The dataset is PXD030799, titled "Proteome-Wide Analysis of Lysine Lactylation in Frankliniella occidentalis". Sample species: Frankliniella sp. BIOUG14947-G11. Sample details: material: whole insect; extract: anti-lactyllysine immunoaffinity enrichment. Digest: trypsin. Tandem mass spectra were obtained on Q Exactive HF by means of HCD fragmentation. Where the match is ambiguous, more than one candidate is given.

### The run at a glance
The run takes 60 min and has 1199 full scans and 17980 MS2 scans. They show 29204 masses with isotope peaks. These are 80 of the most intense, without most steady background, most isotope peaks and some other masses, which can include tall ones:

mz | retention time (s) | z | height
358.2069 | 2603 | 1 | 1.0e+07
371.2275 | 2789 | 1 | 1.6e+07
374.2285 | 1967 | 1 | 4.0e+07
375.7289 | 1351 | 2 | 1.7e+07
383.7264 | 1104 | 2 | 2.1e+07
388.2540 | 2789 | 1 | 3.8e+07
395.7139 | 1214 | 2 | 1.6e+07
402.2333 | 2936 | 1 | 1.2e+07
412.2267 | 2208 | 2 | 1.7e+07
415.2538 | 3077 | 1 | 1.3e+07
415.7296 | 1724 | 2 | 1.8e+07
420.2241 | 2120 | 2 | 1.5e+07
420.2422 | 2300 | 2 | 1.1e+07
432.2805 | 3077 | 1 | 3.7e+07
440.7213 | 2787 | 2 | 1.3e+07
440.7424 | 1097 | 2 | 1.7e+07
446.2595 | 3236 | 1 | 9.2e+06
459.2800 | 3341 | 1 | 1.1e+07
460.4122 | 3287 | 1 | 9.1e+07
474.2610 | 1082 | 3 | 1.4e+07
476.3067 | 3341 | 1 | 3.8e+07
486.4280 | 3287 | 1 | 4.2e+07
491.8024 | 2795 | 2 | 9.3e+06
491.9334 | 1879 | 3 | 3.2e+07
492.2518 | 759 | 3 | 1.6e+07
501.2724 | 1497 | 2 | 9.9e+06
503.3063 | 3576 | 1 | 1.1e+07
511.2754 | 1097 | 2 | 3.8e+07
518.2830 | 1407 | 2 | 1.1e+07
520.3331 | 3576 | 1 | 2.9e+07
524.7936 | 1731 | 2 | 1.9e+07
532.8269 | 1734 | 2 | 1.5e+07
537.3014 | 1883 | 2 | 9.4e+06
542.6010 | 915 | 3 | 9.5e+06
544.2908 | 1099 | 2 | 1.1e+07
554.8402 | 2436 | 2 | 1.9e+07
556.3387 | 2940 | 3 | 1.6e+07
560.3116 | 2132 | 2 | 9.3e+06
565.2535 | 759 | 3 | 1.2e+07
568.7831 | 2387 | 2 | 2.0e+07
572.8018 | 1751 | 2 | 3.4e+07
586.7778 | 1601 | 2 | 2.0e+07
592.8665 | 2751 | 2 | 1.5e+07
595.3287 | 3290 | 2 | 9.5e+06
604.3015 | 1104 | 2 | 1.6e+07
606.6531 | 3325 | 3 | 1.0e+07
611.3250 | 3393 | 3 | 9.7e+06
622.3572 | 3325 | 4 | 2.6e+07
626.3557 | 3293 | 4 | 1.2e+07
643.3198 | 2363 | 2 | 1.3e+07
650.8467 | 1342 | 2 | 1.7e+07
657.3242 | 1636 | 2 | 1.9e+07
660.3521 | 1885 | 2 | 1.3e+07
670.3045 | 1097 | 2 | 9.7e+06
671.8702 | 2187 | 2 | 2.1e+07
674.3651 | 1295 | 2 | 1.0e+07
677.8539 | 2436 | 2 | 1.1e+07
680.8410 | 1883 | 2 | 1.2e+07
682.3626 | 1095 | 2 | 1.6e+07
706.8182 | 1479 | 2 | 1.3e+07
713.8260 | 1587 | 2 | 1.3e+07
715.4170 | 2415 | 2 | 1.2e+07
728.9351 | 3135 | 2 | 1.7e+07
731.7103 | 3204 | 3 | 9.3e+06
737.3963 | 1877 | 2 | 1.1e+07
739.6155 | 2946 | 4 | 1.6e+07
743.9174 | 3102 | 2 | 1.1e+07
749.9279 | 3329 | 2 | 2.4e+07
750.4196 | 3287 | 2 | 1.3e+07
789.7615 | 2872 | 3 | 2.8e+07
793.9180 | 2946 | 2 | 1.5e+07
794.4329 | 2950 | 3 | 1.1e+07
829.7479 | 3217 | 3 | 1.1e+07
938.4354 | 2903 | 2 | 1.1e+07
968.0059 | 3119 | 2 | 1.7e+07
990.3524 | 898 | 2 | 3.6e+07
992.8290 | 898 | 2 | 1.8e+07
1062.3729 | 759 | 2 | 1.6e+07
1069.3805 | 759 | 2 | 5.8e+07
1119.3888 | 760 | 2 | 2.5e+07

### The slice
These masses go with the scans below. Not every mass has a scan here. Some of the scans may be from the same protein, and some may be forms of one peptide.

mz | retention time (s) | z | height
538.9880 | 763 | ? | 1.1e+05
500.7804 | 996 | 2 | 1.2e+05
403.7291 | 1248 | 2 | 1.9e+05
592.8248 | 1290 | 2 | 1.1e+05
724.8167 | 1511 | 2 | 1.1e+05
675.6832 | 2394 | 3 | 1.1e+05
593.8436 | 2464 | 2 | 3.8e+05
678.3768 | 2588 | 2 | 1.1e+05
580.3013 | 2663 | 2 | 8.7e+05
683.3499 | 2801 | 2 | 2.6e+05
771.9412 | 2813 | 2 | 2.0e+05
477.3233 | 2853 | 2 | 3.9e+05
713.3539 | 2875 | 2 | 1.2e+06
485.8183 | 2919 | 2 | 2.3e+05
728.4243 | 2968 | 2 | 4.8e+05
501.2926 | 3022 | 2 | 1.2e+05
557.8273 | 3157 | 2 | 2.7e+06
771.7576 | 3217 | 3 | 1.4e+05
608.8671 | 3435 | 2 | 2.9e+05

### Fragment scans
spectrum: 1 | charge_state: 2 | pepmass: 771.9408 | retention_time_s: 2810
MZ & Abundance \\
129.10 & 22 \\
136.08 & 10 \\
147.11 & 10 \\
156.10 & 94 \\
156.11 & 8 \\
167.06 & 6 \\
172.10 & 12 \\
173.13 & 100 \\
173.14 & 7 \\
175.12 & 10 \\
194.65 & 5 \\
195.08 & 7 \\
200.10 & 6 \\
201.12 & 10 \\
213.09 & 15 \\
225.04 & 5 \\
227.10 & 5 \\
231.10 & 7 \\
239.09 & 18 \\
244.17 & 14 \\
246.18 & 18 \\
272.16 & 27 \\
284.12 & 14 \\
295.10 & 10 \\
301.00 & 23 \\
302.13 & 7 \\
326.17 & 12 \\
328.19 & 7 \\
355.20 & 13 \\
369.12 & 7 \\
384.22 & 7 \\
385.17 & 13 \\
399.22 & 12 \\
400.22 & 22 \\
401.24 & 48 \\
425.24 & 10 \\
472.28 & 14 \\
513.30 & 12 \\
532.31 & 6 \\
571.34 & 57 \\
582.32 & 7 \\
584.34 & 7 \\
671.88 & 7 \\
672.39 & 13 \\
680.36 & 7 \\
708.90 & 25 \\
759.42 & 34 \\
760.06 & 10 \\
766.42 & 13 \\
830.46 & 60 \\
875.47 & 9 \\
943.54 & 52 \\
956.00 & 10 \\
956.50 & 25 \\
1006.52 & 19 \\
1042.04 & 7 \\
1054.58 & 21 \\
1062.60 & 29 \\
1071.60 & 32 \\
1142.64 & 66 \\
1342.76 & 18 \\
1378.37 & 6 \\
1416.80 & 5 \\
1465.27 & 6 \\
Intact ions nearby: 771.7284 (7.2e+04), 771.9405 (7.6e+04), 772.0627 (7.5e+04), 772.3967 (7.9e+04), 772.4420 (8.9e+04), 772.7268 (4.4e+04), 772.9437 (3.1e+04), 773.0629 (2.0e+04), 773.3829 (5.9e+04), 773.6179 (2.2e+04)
ID: TVK[Lactyl]AQLASTPLDVK
Confidence in the match: 0.90
Protein: NADH-ubiquinone oxidoreductase 75 kDa subunit, mitochondrial (LOC113209434, A0A6J1SP85, Frankliniella occidentalis)
Marked peaks:
- y1-H2O, 129.10
- y1, 147.11
- a2, 173.13
- internal AQ, 200.10
- b2, 201.12
- internal K[Lactyl]A-CO, 244.17
- y2, 246.18
- internal K[Lactyl]A, 272.16
- internal PLD, 326.17
- internal LDV, 328.19
- internal AQLA, 384.22
- internal STPL, 399.22
- internal K[Lactyl]AQ, 400.22
- b3, 401.24
- internal PLDV, 425.24
- b4, 472.28
- internal K[Lactyl]AQL, 513.30
- y5, 571.34
- b5-H2O, 582.32
- y12++, 671.88
- y6, 672.39
- y7, 759.42
- y8, 830.46
- y9, 943.54
- y10-NH3, 1054.58
- y10, 1071.60
- y11, 1142.64
- y12, 1342.76

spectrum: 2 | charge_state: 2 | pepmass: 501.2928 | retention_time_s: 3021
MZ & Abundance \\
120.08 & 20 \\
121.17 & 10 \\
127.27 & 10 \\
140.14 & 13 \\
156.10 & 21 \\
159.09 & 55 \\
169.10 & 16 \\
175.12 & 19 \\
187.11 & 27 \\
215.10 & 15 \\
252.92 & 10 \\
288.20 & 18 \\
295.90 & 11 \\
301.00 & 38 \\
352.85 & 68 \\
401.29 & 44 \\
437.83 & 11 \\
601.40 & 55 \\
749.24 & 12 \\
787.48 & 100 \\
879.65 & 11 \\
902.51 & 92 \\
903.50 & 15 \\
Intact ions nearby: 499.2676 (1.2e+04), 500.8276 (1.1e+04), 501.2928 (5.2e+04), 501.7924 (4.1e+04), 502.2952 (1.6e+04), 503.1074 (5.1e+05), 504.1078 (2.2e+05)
ID: VDWK[Lactyl]IIR
Confidence in the match: 0.90
Protein: NADH-ubiquinone oxidoreductase 75 kDa subunit, mitochondrial (LOC113209434, A0A6J1SP85, Frankliniella occidentalis)
Marked peaks:
- imm(W), 159.09
- y1, 175.12
- a2, 187.11
- b2, 215.10
- y2, 288.20
- y3, 401.29
- y4, 601.40
- y5, 787.48
- y6, 902.51

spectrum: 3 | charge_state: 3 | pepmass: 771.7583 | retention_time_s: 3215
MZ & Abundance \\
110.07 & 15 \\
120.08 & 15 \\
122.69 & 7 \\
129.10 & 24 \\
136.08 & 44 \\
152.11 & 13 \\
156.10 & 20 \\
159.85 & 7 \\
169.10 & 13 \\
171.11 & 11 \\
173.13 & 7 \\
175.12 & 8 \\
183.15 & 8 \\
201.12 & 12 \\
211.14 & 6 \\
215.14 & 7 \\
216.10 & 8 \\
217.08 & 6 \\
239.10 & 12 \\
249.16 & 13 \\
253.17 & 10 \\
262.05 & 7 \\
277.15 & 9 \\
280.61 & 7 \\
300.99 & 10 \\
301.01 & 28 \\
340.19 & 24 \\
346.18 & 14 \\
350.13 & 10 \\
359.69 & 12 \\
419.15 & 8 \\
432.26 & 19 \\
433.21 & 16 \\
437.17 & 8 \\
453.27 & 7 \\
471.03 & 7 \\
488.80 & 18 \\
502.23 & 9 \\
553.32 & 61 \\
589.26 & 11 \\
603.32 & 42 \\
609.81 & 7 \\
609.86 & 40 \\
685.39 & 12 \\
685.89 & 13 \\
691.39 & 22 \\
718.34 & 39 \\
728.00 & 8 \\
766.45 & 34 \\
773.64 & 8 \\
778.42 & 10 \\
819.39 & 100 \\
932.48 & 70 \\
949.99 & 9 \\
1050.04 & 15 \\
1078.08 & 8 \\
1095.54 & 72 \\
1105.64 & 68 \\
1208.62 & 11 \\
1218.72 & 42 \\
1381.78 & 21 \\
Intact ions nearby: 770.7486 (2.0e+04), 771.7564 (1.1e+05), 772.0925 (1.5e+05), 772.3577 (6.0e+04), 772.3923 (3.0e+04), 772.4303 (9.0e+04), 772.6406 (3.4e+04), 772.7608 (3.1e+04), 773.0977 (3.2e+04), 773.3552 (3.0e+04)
ID: LRPTVQAPLEIYITDGK[Lactyl]GNR
Confidence in the match: 0.90
Protein: TEP1-F (LOC113203201, A0A6J1RXP8, Frankliniella occidentalis)
Marked peaks:
- imm(Y), 136.08
- internal AP, 169.10
- internal TV-CO, 173.13
- y1, 175.12
- internal PL-CO, 183.15
- internal TV, 201.12
- internal PL, 211.14
- internal IT, 215.14
- internal TD, 217.08
- internal IY-CO, 249.16
- b2-NH3, 253.17
- internal IY, 277.15
- internal PLE, 340.19
- y3, 346.18
- b8++, 432.26
- b9++, 488.80
- b10++, 553.32
- y5, 603.32
- b11++, 609.86
- b12++, 691.39
- y6, 718.34
- b7, 766.45
- y7, 819.39
- y8, 932.48
- y9, 1095.54
- b10, 1105.64
- y10, 1208.62
- b11, 1218.72
- b12, 1381.78

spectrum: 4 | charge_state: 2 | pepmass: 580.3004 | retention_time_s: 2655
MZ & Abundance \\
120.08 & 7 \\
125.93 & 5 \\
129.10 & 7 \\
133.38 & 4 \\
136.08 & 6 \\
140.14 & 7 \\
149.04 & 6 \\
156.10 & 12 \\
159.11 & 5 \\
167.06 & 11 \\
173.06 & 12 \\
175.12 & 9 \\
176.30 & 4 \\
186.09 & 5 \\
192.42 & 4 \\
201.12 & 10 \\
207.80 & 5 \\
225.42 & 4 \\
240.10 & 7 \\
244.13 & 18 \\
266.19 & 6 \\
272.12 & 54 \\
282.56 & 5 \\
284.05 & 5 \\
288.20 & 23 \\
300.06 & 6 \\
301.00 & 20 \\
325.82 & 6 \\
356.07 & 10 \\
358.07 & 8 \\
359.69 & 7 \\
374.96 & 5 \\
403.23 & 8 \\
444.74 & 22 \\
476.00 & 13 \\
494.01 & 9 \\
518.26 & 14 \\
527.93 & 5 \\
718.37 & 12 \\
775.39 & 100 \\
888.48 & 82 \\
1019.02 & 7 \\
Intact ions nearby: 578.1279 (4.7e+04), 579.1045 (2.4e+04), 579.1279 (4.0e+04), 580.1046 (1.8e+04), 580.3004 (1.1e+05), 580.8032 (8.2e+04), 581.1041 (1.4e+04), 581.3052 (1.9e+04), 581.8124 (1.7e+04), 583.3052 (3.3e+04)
ID: DGVLGK[Lactyl]DDLR
Confidence in the match: 0.90
Protein: Myosin regulatory light chain 2-like (LOC127750571, A0A9C6X3L8, Frankliniella occidentalis)
Marked peaks:
- b2, 173.06
- y1, 175.12
- a3, 244.13
- b3, 272.12
- y2, 288.20
- y5++, 359.69
- y3, 403.23
- y7++, 444.74
- y4, 518.26
- y5, 718.37
- y6, 775.39
- y7, 888.48

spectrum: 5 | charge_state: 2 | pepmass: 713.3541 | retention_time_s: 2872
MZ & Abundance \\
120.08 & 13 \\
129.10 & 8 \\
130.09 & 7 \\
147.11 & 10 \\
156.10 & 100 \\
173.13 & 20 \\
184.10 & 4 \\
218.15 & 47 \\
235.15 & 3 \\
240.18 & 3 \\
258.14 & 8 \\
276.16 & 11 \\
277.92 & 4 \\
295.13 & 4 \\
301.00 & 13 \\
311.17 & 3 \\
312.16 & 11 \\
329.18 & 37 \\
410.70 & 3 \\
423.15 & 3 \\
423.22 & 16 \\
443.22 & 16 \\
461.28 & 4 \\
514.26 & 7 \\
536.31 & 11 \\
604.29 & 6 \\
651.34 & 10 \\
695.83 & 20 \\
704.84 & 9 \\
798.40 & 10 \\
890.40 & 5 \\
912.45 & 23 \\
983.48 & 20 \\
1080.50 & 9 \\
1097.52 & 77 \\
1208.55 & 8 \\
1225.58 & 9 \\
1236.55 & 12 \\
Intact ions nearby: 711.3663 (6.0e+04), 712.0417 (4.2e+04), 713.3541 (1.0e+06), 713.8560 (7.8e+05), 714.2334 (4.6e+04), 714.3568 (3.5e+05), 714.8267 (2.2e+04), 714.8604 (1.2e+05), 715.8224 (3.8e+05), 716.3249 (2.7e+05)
ID: K[Lactyl]QNANFDLFEK
Confidence in the match: 0.90
Protein: Glutathione peroxidase (LOC113213090, A0A6J1T4F1, Frankliniella occidentalis)
Marked peaks:
- imm(F), 120.08
- y1-H2O, 129.10
- y1-NH3, 130.09
- y1, 147.11
- a1, 173.13
- y2-H2O, 258.14
- y2, 276.16
- b2-H2O, 311.17
- b2-NH3, 312.16
- b2, 329.18
- y3, 423.22
- b3, 443.22
- b4, 514.26
- y4, 536.31
- y10-H2O++, 604.29
- y5, 651.34
- parent-NH3++, 704.84
- y6, 798.40
- b7, 890.40
- y7, 912.45
- y8, 983.48
- y9-NH3, 1080.50
- y9, 1097.52
- y10-NH3, 1208.55
- y10, 1225.58

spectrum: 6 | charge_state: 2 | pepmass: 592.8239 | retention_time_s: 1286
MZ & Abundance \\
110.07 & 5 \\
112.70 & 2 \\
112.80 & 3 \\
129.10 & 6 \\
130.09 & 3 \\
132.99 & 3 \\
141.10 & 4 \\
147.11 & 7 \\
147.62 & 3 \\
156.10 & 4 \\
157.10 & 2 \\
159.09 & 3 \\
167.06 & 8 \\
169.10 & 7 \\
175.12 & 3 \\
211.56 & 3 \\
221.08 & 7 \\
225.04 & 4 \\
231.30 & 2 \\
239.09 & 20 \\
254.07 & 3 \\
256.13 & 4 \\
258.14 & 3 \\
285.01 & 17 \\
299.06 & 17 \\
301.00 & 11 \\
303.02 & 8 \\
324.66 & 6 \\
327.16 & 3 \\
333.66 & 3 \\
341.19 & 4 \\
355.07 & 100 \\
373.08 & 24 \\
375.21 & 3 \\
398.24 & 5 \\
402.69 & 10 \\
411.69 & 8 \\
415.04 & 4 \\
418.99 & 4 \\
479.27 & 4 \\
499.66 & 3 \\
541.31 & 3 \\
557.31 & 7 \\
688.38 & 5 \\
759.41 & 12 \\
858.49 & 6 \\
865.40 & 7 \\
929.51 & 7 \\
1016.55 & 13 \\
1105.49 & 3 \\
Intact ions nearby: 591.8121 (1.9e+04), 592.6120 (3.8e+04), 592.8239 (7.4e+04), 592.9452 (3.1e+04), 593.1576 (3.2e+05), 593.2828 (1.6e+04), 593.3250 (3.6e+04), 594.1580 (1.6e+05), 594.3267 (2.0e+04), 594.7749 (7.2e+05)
ID: APSAVAFK[Lactyl]HGK
Confidence in the match: 0.90
Protein: TEP1-F (LOC113203201, A0A6J1RXP8, Frankliniella occidentalis)
Marked peaks:
- imm(H), 110.07
- y1-H2O, 129.10
- y1-NH3, 130.09
- a2, 141.10
- y1, 147.11
- b2, 169.10
- b3, 256.13
- internal SAV, 258.14
- b4, 327.16
- y3, 341.19
- b6-H2O, 479.27
- y4, 541.31
- y10++, 557.31
- y5, 688.38
- y6, 759.41
- y7, 858.49
- y8, 929.51
- y9, 1016.55

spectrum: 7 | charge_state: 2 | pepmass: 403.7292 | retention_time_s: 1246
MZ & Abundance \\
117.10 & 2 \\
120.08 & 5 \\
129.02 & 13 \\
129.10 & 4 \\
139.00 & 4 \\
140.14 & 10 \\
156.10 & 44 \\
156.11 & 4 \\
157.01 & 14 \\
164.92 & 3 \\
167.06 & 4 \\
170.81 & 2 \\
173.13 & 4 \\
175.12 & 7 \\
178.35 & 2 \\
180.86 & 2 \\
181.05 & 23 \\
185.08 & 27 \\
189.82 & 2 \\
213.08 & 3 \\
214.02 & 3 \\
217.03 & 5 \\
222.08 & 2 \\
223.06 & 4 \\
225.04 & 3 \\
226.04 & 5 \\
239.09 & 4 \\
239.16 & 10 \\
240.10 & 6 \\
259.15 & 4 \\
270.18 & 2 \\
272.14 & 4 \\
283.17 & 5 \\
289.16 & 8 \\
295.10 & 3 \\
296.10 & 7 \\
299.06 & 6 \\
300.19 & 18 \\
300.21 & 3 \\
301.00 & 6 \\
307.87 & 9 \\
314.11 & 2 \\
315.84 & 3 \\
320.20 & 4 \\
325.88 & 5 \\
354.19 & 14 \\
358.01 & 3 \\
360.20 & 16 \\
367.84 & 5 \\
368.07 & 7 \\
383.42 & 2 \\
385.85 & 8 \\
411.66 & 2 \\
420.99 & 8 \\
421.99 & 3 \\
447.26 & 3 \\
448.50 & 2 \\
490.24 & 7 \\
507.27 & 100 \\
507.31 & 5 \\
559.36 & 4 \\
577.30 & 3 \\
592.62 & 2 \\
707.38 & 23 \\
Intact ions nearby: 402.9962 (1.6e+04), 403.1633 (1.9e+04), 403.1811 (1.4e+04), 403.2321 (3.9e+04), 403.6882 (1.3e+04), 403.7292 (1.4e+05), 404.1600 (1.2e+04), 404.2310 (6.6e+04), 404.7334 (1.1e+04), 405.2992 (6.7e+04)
ID: VK[Lactyl]FAGGR
Confidence in the match: 0.90
Protein: U6 snRNA-associated Sm-like protein LSm7 (LOC113213417, A0A6J1T9C0, Frankliniella occidentalis)
Marked peaks:
- imm(F), 120.08
- y1, 175.12
- y3-NH3, 272.14
- b2-NH3, 283.17
- y3, 289.16
- b2, 300.19
- y6++, 354.19
- y4, 360.20
- b3, 447.26
- y5-NH3, 490.24
- y5, 507.27
- y6, 707.38

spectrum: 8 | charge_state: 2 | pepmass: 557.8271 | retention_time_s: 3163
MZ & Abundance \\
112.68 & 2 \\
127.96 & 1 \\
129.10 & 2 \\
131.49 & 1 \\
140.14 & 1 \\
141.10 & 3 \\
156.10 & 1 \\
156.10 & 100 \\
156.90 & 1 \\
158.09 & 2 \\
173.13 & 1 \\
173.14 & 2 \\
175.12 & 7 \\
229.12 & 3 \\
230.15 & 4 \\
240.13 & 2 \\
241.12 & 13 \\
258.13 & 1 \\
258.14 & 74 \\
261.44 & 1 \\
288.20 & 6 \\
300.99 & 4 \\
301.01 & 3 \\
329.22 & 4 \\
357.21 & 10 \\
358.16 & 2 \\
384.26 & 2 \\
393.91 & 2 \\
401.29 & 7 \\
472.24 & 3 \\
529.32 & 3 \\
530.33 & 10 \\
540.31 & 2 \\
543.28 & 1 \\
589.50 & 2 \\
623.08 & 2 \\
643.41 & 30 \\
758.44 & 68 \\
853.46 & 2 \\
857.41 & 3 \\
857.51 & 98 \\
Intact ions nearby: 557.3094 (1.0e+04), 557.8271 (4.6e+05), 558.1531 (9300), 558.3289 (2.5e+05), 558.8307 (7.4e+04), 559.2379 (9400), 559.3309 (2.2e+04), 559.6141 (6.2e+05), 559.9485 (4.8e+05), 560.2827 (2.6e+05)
ID: GK[Lactyl]VDLELLR
Confidence in the match: 0.90
Protein: Myosin regulatory light chain 2-like (LOC127750571, A0A9C6X3L8, Frankliniella occidentalis)
Marked peaks:
- y1-NH3, 158.09
- y1, 175.12
- internal DL, 229.12
- a2, 230.15
- b2-H2O, 240.13
- b2-NH3, 241.12
- b2, 258.14
- y2, 288.20
- a3, 329.22
- b3, 357.21
- internal DLE, 358.16
- y3-NH3, 384.26
- y3, 401.29
- b4, 472.24
- y8++, 529.32
- y4, 530.33
- y5, 643.41
- y6, 758.44
- y7, 857.51

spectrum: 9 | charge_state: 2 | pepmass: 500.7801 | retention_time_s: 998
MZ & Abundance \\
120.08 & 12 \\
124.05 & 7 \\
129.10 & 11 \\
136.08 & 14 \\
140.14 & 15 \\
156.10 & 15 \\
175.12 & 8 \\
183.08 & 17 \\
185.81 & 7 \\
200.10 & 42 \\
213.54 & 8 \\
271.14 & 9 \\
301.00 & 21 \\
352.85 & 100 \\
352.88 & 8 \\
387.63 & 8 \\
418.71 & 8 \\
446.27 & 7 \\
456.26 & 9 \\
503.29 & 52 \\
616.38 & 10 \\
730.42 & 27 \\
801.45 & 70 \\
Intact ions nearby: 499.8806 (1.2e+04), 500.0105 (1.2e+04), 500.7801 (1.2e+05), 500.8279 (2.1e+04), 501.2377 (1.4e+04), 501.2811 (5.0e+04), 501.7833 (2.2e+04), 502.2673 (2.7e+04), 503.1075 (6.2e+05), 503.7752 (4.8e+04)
ID: AQANLGAK[Lactyl]R
Confidence in the match: 0.90
Protein: Protein krasavietz (LOC113207816, A0A6J1SLX7, Frankliniella occidentalis)
Marked peaks:
- y1, 175.12
- b2-NH3, 183.08
- b2, 200.10
- b3, 271.14
- y3, 446.27
- y4, 503.29
- y5, 616.38
- y6, 730.42
- y7, 801.45

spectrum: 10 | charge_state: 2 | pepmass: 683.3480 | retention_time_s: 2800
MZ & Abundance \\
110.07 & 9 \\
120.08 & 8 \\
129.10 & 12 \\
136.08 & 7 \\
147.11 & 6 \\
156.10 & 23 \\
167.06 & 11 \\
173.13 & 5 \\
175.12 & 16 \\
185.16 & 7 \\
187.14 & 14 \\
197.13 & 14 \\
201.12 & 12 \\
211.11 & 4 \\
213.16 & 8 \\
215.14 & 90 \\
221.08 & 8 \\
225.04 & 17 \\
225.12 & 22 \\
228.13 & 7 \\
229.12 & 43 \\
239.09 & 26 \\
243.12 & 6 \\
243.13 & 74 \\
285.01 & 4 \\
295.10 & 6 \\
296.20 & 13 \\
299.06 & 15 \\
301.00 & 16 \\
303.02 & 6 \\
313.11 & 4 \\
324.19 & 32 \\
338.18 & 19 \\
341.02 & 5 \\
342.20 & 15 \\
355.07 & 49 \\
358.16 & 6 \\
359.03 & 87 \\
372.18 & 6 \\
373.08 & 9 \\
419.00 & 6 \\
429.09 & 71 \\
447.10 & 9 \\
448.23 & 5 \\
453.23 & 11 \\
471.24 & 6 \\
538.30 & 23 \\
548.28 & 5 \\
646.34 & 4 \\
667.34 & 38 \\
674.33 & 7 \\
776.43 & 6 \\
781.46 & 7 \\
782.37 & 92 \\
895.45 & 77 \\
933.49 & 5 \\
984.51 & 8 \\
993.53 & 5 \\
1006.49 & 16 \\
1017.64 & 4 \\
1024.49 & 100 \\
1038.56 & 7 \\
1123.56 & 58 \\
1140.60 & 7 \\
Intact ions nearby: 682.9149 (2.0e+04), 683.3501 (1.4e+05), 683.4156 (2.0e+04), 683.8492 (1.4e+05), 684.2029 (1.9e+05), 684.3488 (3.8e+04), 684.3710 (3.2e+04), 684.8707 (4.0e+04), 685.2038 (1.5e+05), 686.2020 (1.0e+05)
ID: ELVELDEK[Lactyl]YR
Confidence in the match: 0.90
Protein: Glutathione peroxidase (LOC113213090, A0A6J1T4F1, Frankliniella occidentalis)
Marked peaks:
- imm(Y), 136.08
- y1, 175.12
- internal LV-CO, 185.16
- internal VE-CO, 201.12
- internal VE-H2O, 211.11
- internal LV, 213.16
- a2, 215.14
- b2-H2O, 225.12
- internal VE, 229.12
- b2, 243.13
- b3-H2O, 324.19
- y2, 338.18
- b3, 342.20
- internal ELD, 358.16
- y6++, 448.23
- b4-H2O, 453.23
- b4, 471.24
- y3, 538.30
- y4, 667.34
- y5, 782.37
- y6, 895.45
- y7-H2O, 1006.49
- y7, 1024.49
- y8, 1123.56

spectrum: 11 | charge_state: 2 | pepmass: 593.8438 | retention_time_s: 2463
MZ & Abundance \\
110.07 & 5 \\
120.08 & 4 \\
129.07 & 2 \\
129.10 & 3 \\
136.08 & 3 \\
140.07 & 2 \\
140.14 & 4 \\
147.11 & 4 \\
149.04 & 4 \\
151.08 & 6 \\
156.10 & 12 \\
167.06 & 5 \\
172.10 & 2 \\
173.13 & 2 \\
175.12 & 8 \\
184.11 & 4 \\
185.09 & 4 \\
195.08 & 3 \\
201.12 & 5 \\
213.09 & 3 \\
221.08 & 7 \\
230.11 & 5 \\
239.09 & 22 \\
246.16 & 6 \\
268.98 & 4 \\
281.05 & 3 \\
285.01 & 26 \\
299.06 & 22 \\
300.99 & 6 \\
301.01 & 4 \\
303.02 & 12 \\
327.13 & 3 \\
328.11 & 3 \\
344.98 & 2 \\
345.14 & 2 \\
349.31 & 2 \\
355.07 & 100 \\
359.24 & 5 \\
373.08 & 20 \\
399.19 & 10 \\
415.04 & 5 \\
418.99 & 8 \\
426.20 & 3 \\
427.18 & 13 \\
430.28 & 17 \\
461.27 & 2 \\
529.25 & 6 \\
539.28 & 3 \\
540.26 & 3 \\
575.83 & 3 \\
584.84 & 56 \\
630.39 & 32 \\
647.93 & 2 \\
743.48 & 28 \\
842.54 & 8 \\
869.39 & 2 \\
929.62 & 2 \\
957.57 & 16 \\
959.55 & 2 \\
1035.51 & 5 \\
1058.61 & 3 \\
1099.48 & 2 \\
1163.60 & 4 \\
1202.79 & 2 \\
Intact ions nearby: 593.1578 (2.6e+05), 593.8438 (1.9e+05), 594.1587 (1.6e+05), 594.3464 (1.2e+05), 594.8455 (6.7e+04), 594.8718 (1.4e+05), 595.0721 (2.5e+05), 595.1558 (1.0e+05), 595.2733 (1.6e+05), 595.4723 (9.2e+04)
ID: QTDVIK[Lactyl]AIAR
Confidence in the match: 0.90
Protein: NADH dehydrogenase [ubiquinone] flavoprotein 1, mitochondrial (LOC113211014, A0A6J1SUR9, Frankliniella occidentalis)
Marked peaks:
- y1, 175.12
- b2-NH3, 213.09
- b2, 230.11
- y2, 246.16
- b3-H2O, 327.13
- b3-NH3, 328.11
- b3, 345.14
- y3, 359.24
- b4-H2O, 426.20
- b4-NH3, 427.18
- y4, 430.28
- b5-H2O, 539.28
- b5-NH3, 540.26
- parent-H2O++, 584.84
- y5, 630.39
- y6, 743.48
- y7, 842.54
- y8, 957.57
- y9, 1058.61

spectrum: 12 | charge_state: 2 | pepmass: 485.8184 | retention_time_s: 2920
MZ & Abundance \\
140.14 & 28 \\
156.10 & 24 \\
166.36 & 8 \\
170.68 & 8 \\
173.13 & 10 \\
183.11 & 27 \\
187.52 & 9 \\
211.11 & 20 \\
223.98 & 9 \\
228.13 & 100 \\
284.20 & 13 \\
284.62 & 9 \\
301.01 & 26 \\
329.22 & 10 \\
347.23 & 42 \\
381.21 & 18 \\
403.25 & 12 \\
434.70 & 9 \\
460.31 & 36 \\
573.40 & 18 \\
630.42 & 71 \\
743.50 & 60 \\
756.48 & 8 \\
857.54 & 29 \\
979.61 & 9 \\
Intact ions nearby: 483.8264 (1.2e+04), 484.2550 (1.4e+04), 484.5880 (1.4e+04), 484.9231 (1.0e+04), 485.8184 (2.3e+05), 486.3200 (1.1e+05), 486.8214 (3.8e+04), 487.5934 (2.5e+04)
ID: LNLGLLK[Lactyl]K
Confidence in the match: 0.75
Runners-up: LNLGLLKK[Lactyl] (0.15)
Too few site-determining ions to place the modification firmly.
Protein: Alpha-tocopherol transfer protein-like isoform X1 (LOC113217891, A0A9C6X5Q8, Frankliniella occidentalis)
Marked peaks (top candidate):
- b2-NH3, 211.11
- b2, 228.13
- internal LGL, 284.20
- y2-H2O, 329.22
- y2, 347.23
- b4-NH3, 381.21
- y3, 460.31
- y4, 573.40
- y5, 630.42
- y6, 743.50
- y7, 857.54

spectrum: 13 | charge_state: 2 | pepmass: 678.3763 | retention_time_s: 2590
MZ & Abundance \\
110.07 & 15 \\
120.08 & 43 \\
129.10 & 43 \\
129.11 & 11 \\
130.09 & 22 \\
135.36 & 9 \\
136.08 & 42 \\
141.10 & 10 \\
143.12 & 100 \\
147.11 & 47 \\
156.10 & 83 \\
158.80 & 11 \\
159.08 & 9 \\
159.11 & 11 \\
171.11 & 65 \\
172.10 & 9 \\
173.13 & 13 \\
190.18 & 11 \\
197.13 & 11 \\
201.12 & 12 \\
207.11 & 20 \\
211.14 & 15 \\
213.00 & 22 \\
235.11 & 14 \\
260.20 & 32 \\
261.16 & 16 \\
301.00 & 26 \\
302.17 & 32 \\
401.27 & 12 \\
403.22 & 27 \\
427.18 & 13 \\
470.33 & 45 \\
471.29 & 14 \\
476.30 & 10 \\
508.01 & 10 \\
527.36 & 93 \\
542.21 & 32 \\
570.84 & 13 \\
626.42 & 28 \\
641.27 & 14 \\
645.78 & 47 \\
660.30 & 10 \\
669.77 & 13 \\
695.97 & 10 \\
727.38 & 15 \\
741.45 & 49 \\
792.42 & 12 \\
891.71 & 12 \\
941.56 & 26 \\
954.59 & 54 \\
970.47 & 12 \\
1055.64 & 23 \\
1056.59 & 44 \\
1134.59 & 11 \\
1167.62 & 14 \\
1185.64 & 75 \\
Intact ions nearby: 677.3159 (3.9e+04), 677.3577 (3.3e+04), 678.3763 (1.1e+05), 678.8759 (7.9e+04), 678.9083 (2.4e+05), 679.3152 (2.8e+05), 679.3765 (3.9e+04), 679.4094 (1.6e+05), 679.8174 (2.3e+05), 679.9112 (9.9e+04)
ID: AVEDK[Lactyl]DVGPLIK
Confidence in the match: 0.90
Protein: NADH-ubiquinone oxidoreductase 75 kDa subunit, mitochondrial (LOC113209434, A0A6J1SP85, Frankliniella occidentalis)
Marked peaks:
- y1-H2O, 129.10
- y1-NH3, 130.09
- a2, 143.12
- y1, 147.11
- b2, 171.11
- internal PL, 211.14
- y2, 260.20
- y4, 470.33
- y8++, 471.29
- y5, 527.36
- y6, 626.42
- y7, 741.45
- y8, 941.56
- y9, 1056.59
- y10-H2O, 1167.62
- y10, 1185.64

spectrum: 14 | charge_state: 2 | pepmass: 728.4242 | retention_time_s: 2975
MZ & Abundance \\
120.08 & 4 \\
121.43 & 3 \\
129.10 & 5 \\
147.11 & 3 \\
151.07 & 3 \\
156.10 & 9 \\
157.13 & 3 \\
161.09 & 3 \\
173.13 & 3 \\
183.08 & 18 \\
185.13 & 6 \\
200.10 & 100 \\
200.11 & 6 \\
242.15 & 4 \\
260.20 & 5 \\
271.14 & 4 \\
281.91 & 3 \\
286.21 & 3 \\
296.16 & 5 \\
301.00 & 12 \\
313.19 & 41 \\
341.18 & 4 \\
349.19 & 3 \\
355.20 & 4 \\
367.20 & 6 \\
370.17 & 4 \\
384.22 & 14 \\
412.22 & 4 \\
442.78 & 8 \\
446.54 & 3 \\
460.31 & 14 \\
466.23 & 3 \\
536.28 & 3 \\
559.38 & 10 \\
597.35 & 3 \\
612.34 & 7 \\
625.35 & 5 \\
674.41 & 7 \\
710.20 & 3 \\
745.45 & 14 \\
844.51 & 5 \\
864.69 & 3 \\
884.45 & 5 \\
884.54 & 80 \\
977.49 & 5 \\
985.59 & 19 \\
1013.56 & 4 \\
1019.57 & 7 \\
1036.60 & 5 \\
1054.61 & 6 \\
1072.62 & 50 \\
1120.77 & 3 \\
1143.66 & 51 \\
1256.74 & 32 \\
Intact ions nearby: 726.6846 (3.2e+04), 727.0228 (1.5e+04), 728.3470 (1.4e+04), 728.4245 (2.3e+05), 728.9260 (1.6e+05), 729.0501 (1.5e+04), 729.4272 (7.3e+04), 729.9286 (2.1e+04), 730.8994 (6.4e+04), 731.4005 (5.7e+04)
ID: AQLASTPLDVK[Lactyl]LK
Confidence in the match: 0.90
Protein: NADH-ubiquinone oxidoreductase 75 kDa subunit, mitochondrial (LOC113209434, A0A6J1SP85, Frankliniella occidentalis)
Marked peaks:
- y1-H2O, 129.10
- y1, 147.11
- internal LA-CO, 157.13
- b2-NH3, 183.08
- internal LA, 185.13
- b2, 200.10
- internal QL, 242.15
- y2, 260.20
- b3-NH3, 296.16
- b3, 313.19
- b4-NH3, 367.20
- b4, 384.22
- y7++, 442.78
- y3, 460.31
- y4, 559.38
- internal PLDVK[Lactyl], 625.35
- y5, 674.41
- y7, 884.54
- y8, 985.59
- y9-H2O, 1054.61
- y9, 1072.62
- y10, 1143.66
- y11, 1256.74

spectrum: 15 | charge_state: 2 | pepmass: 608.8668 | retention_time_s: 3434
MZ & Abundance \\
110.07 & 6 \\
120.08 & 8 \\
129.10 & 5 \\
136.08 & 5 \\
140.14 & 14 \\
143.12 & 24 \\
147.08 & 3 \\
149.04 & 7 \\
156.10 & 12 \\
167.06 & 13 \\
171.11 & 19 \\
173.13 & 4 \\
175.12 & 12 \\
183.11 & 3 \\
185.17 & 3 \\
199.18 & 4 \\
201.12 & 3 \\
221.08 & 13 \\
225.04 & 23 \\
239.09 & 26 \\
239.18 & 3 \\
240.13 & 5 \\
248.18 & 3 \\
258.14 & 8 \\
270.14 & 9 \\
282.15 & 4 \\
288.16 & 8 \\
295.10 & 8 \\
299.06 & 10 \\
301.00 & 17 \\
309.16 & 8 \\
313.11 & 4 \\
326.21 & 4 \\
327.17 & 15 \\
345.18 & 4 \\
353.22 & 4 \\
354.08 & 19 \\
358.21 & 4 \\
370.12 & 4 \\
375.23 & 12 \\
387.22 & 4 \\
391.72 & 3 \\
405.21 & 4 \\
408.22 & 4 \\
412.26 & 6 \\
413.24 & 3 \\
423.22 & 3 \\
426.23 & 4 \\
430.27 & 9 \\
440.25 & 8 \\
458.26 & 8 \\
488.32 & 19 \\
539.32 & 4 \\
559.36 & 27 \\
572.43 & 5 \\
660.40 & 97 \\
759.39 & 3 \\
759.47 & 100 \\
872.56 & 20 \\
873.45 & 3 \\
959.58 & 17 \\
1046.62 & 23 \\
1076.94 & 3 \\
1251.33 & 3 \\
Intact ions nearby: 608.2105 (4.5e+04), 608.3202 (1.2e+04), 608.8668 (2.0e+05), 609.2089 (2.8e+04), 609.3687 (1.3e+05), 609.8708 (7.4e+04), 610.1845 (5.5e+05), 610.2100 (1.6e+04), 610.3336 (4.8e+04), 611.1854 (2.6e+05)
ID: GLSSLVTALK[Lactyl]R
Confidence in the match: 0.90
Protein: Protein krasavietz (LOC113207816, A0A6J1SLX7, Frankliniella occidentalis)
Marked peaks:
- a2, 143.12
- b2, 171.11
- internal LS-CO, 173.13
- y1, 175.12
- internal LS-H2O, 183.11
- internal LS, 201.12
- b3-H2O, 240.13
- b3, 258.14
- internal LSS-H2O, 270.14
- internal LSS, 288.16
- b4-H2O, 327.17
- b4, 345.18
- y2-NH3, 358.21
- y2, 375.23
- internal SSLV, 387.22
- a5, 430.27
- b5-H2O, 440.25
- b5, 458.26
- y3, 488.32
- b6-H2O, 539.32
- y4, 559.36
- y5, 660.40
- y6, 759.47
- y7, 872.56
- y8, 959.58
- y9, 1046.62

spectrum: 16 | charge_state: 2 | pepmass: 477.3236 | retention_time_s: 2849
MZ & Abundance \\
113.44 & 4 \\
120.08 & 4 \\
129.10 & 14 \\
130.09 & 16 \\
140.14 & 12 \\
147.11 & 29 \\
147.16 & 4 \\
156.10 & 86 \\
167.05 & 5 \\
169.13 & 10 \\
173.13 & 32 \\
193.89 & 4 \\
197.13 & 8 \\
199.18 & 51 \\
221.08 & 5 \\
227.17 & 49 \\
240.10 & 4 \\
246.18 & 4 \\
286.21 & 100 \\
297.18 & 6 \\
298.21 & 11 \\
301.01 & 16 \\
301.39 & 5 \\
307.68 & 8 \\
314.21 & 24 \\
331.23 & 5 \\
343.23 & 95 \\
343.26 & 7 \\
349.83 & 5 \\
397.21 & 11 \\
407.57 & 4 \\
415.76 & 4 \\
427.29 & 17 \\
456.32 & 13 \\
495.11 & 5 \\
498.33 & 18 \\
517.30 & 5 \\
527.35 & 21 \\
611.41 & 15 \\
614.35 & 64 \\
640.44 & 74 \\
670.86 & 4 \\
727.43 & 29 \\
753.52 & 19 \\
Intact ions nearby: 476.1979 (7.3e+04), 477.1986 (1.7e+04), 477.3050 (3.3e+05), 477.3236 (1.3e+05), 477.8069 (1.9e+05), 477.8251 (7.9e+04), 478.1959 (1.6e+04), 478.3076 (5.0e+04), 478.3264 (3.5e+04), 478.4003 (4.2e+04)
ID: K[Lactyl]LLAIPVK
Confidence in the match: 0.90
Protein: Insulin-degrading enzyme (LOC113210134, A0A6J1SSA9, Frankliniella occidentalis)
Marked peaks:
- y1-H2O, 129.10
- y1-NH3, 130.09
- y1, 147.11
- internal PV-CO, 169.13
- a1, 173.13
- internal PV, 197.13
- internal LL-CO, 199.18
- internal LL, 227.17
- y2, 246.18
- a2, 286.21
- b2-NH3, 297.18
- internal LLA, 298.21
- b2, 314.21
- y3, 343.23
- b3, 427.29
- y4, 456.32
- b4, 498.33
- y5, 527.35
- b5, 611.41
- y6, 640.44
- y7, 753.52

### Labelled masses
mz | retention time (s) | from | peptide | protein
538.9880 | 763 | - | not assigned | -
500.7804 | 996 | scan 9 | AQANLGAK[Lactyl]R | Protein krasavietz (A0A6J1SLX7)
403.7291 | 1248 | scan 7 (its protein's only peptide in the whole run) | VK[Lactyl]FAGGR | U6 snRNA-associated Sm-like protein LSm7 (A0A6J1T9C0) (rests on one peptide)
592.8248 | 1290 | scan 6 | APSAVAFK[Lactyl]HGK | TEP1-F (A0A6J1RXP8)
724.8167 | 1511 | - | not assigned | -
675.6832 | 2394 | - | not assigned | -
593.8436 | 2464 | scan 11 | QTDVIK[Lactyl]AIAR | NADH dehydrogenase [ubiquinone] flavoprotein 1, mitochondrial (A0A6J1SUR9)
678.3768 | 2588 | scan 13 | AVEDK[Lactyl]DVGPLIK | NADH-ubiquinone oxidoreductase 75 kDa subunit, mitochondrial (A0A6J1SP85)
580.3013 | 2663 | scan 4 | DGVLGK[Lactyl]DDLR | Myosin regulatory light chain 2-like (A0A9C6X3L8)
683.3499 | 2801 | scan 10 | ELVELDEK[Lactyl]YR | Glutathione peroxidase (A0A6J1T4F1)
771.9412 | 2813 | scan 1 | TVK[Lactyl]AQLASTPLDVK | NADH-ubiquinone oxidoreductase 75 kDa subunit, mitochondrial (A0A6J1SP85)
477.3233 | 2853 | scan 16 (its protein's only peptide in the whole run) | K[Lactyl]LLAIPVK | Insulin-degrading enzyme (A0A6J1SSA9) (rests on one peptide)
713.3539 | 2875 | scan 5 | K[Lactyl]QNANFDLFEK | Glutathione peroxidase (A0A6J1T4F1)
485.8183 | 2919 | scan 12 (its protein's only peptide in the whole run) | LNLGLLK[Lactyl]K (site uncertain) | Alpha-tocopherol transfer protein-like isoform X1 (A0A9C6X5Q8) (rests on one peptide)
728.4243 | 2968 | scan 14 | AQLASTPLDVK[Lactyl]LK | NADH-ubiquinone oxidoreductase 75 kDa subunit, mitochondrial (A0A6J1SP85)
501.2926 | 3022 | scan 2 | VDWK[Lactyl]IIR | NADH-ubiquinone oxidoreductase 75 kDa subunit, mitochondrial (A0A6J1SP85)
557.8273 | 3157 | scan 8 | GK[Lactyl]VDLELLR | Myosin regulatory light chain 2-like (A0A9C6X3L8)
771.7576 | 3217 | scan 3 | LRPTVQAPLEIYITDGK[Lactyl]GNR | TEP1-F (A0A6J1RXP8)
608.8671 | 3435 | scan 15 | GLSSLVTALK[Lactyl]R | Protein krasavietz (A0A6J1SLX7)

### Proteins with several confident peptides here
- Scans 1, 2, 13 and 14: 4 peptides of NADH-ubiquinone oxidoreductase 75 kDa subunit, mitochondrial (LOC113209434, A0A6J1SP85, Frankliniella occidentalis). These scans cover residues 166-177, 623-629 and 679-694 of its 727 residues.
- Scans 3 and 6: 2 peptides of TEP1-F (LOC113203201, A0A6J1RXP8, Frankliniella occidentalis). These scans cover residues 151-170 and 231-241 of its 1478 residues.
- Scans 4 and 8: 2 peptides of Myosin regulatory light chain 2-like (LOC127750571, A0A9C6X3L8, Frankliniella occidentalis). These scans cover residues 7-16 and 76-84 of its 131 residues.
- Scans 5 and 10: 2 peptides of Glutathione peroxidase (LOC113213090, A0A6J1T4F1, Frankliniella occidentalis). These scans cover residues 88-97 and 128-138 of its 201 residues.
- Scans 9 and 15: 2 peptides of Protein krasavietz (LOC113207816, A0A6J1SLX7, Frankliniella occidentalis). These scans cover residues 200-210 and 249-257 of its 420 residues.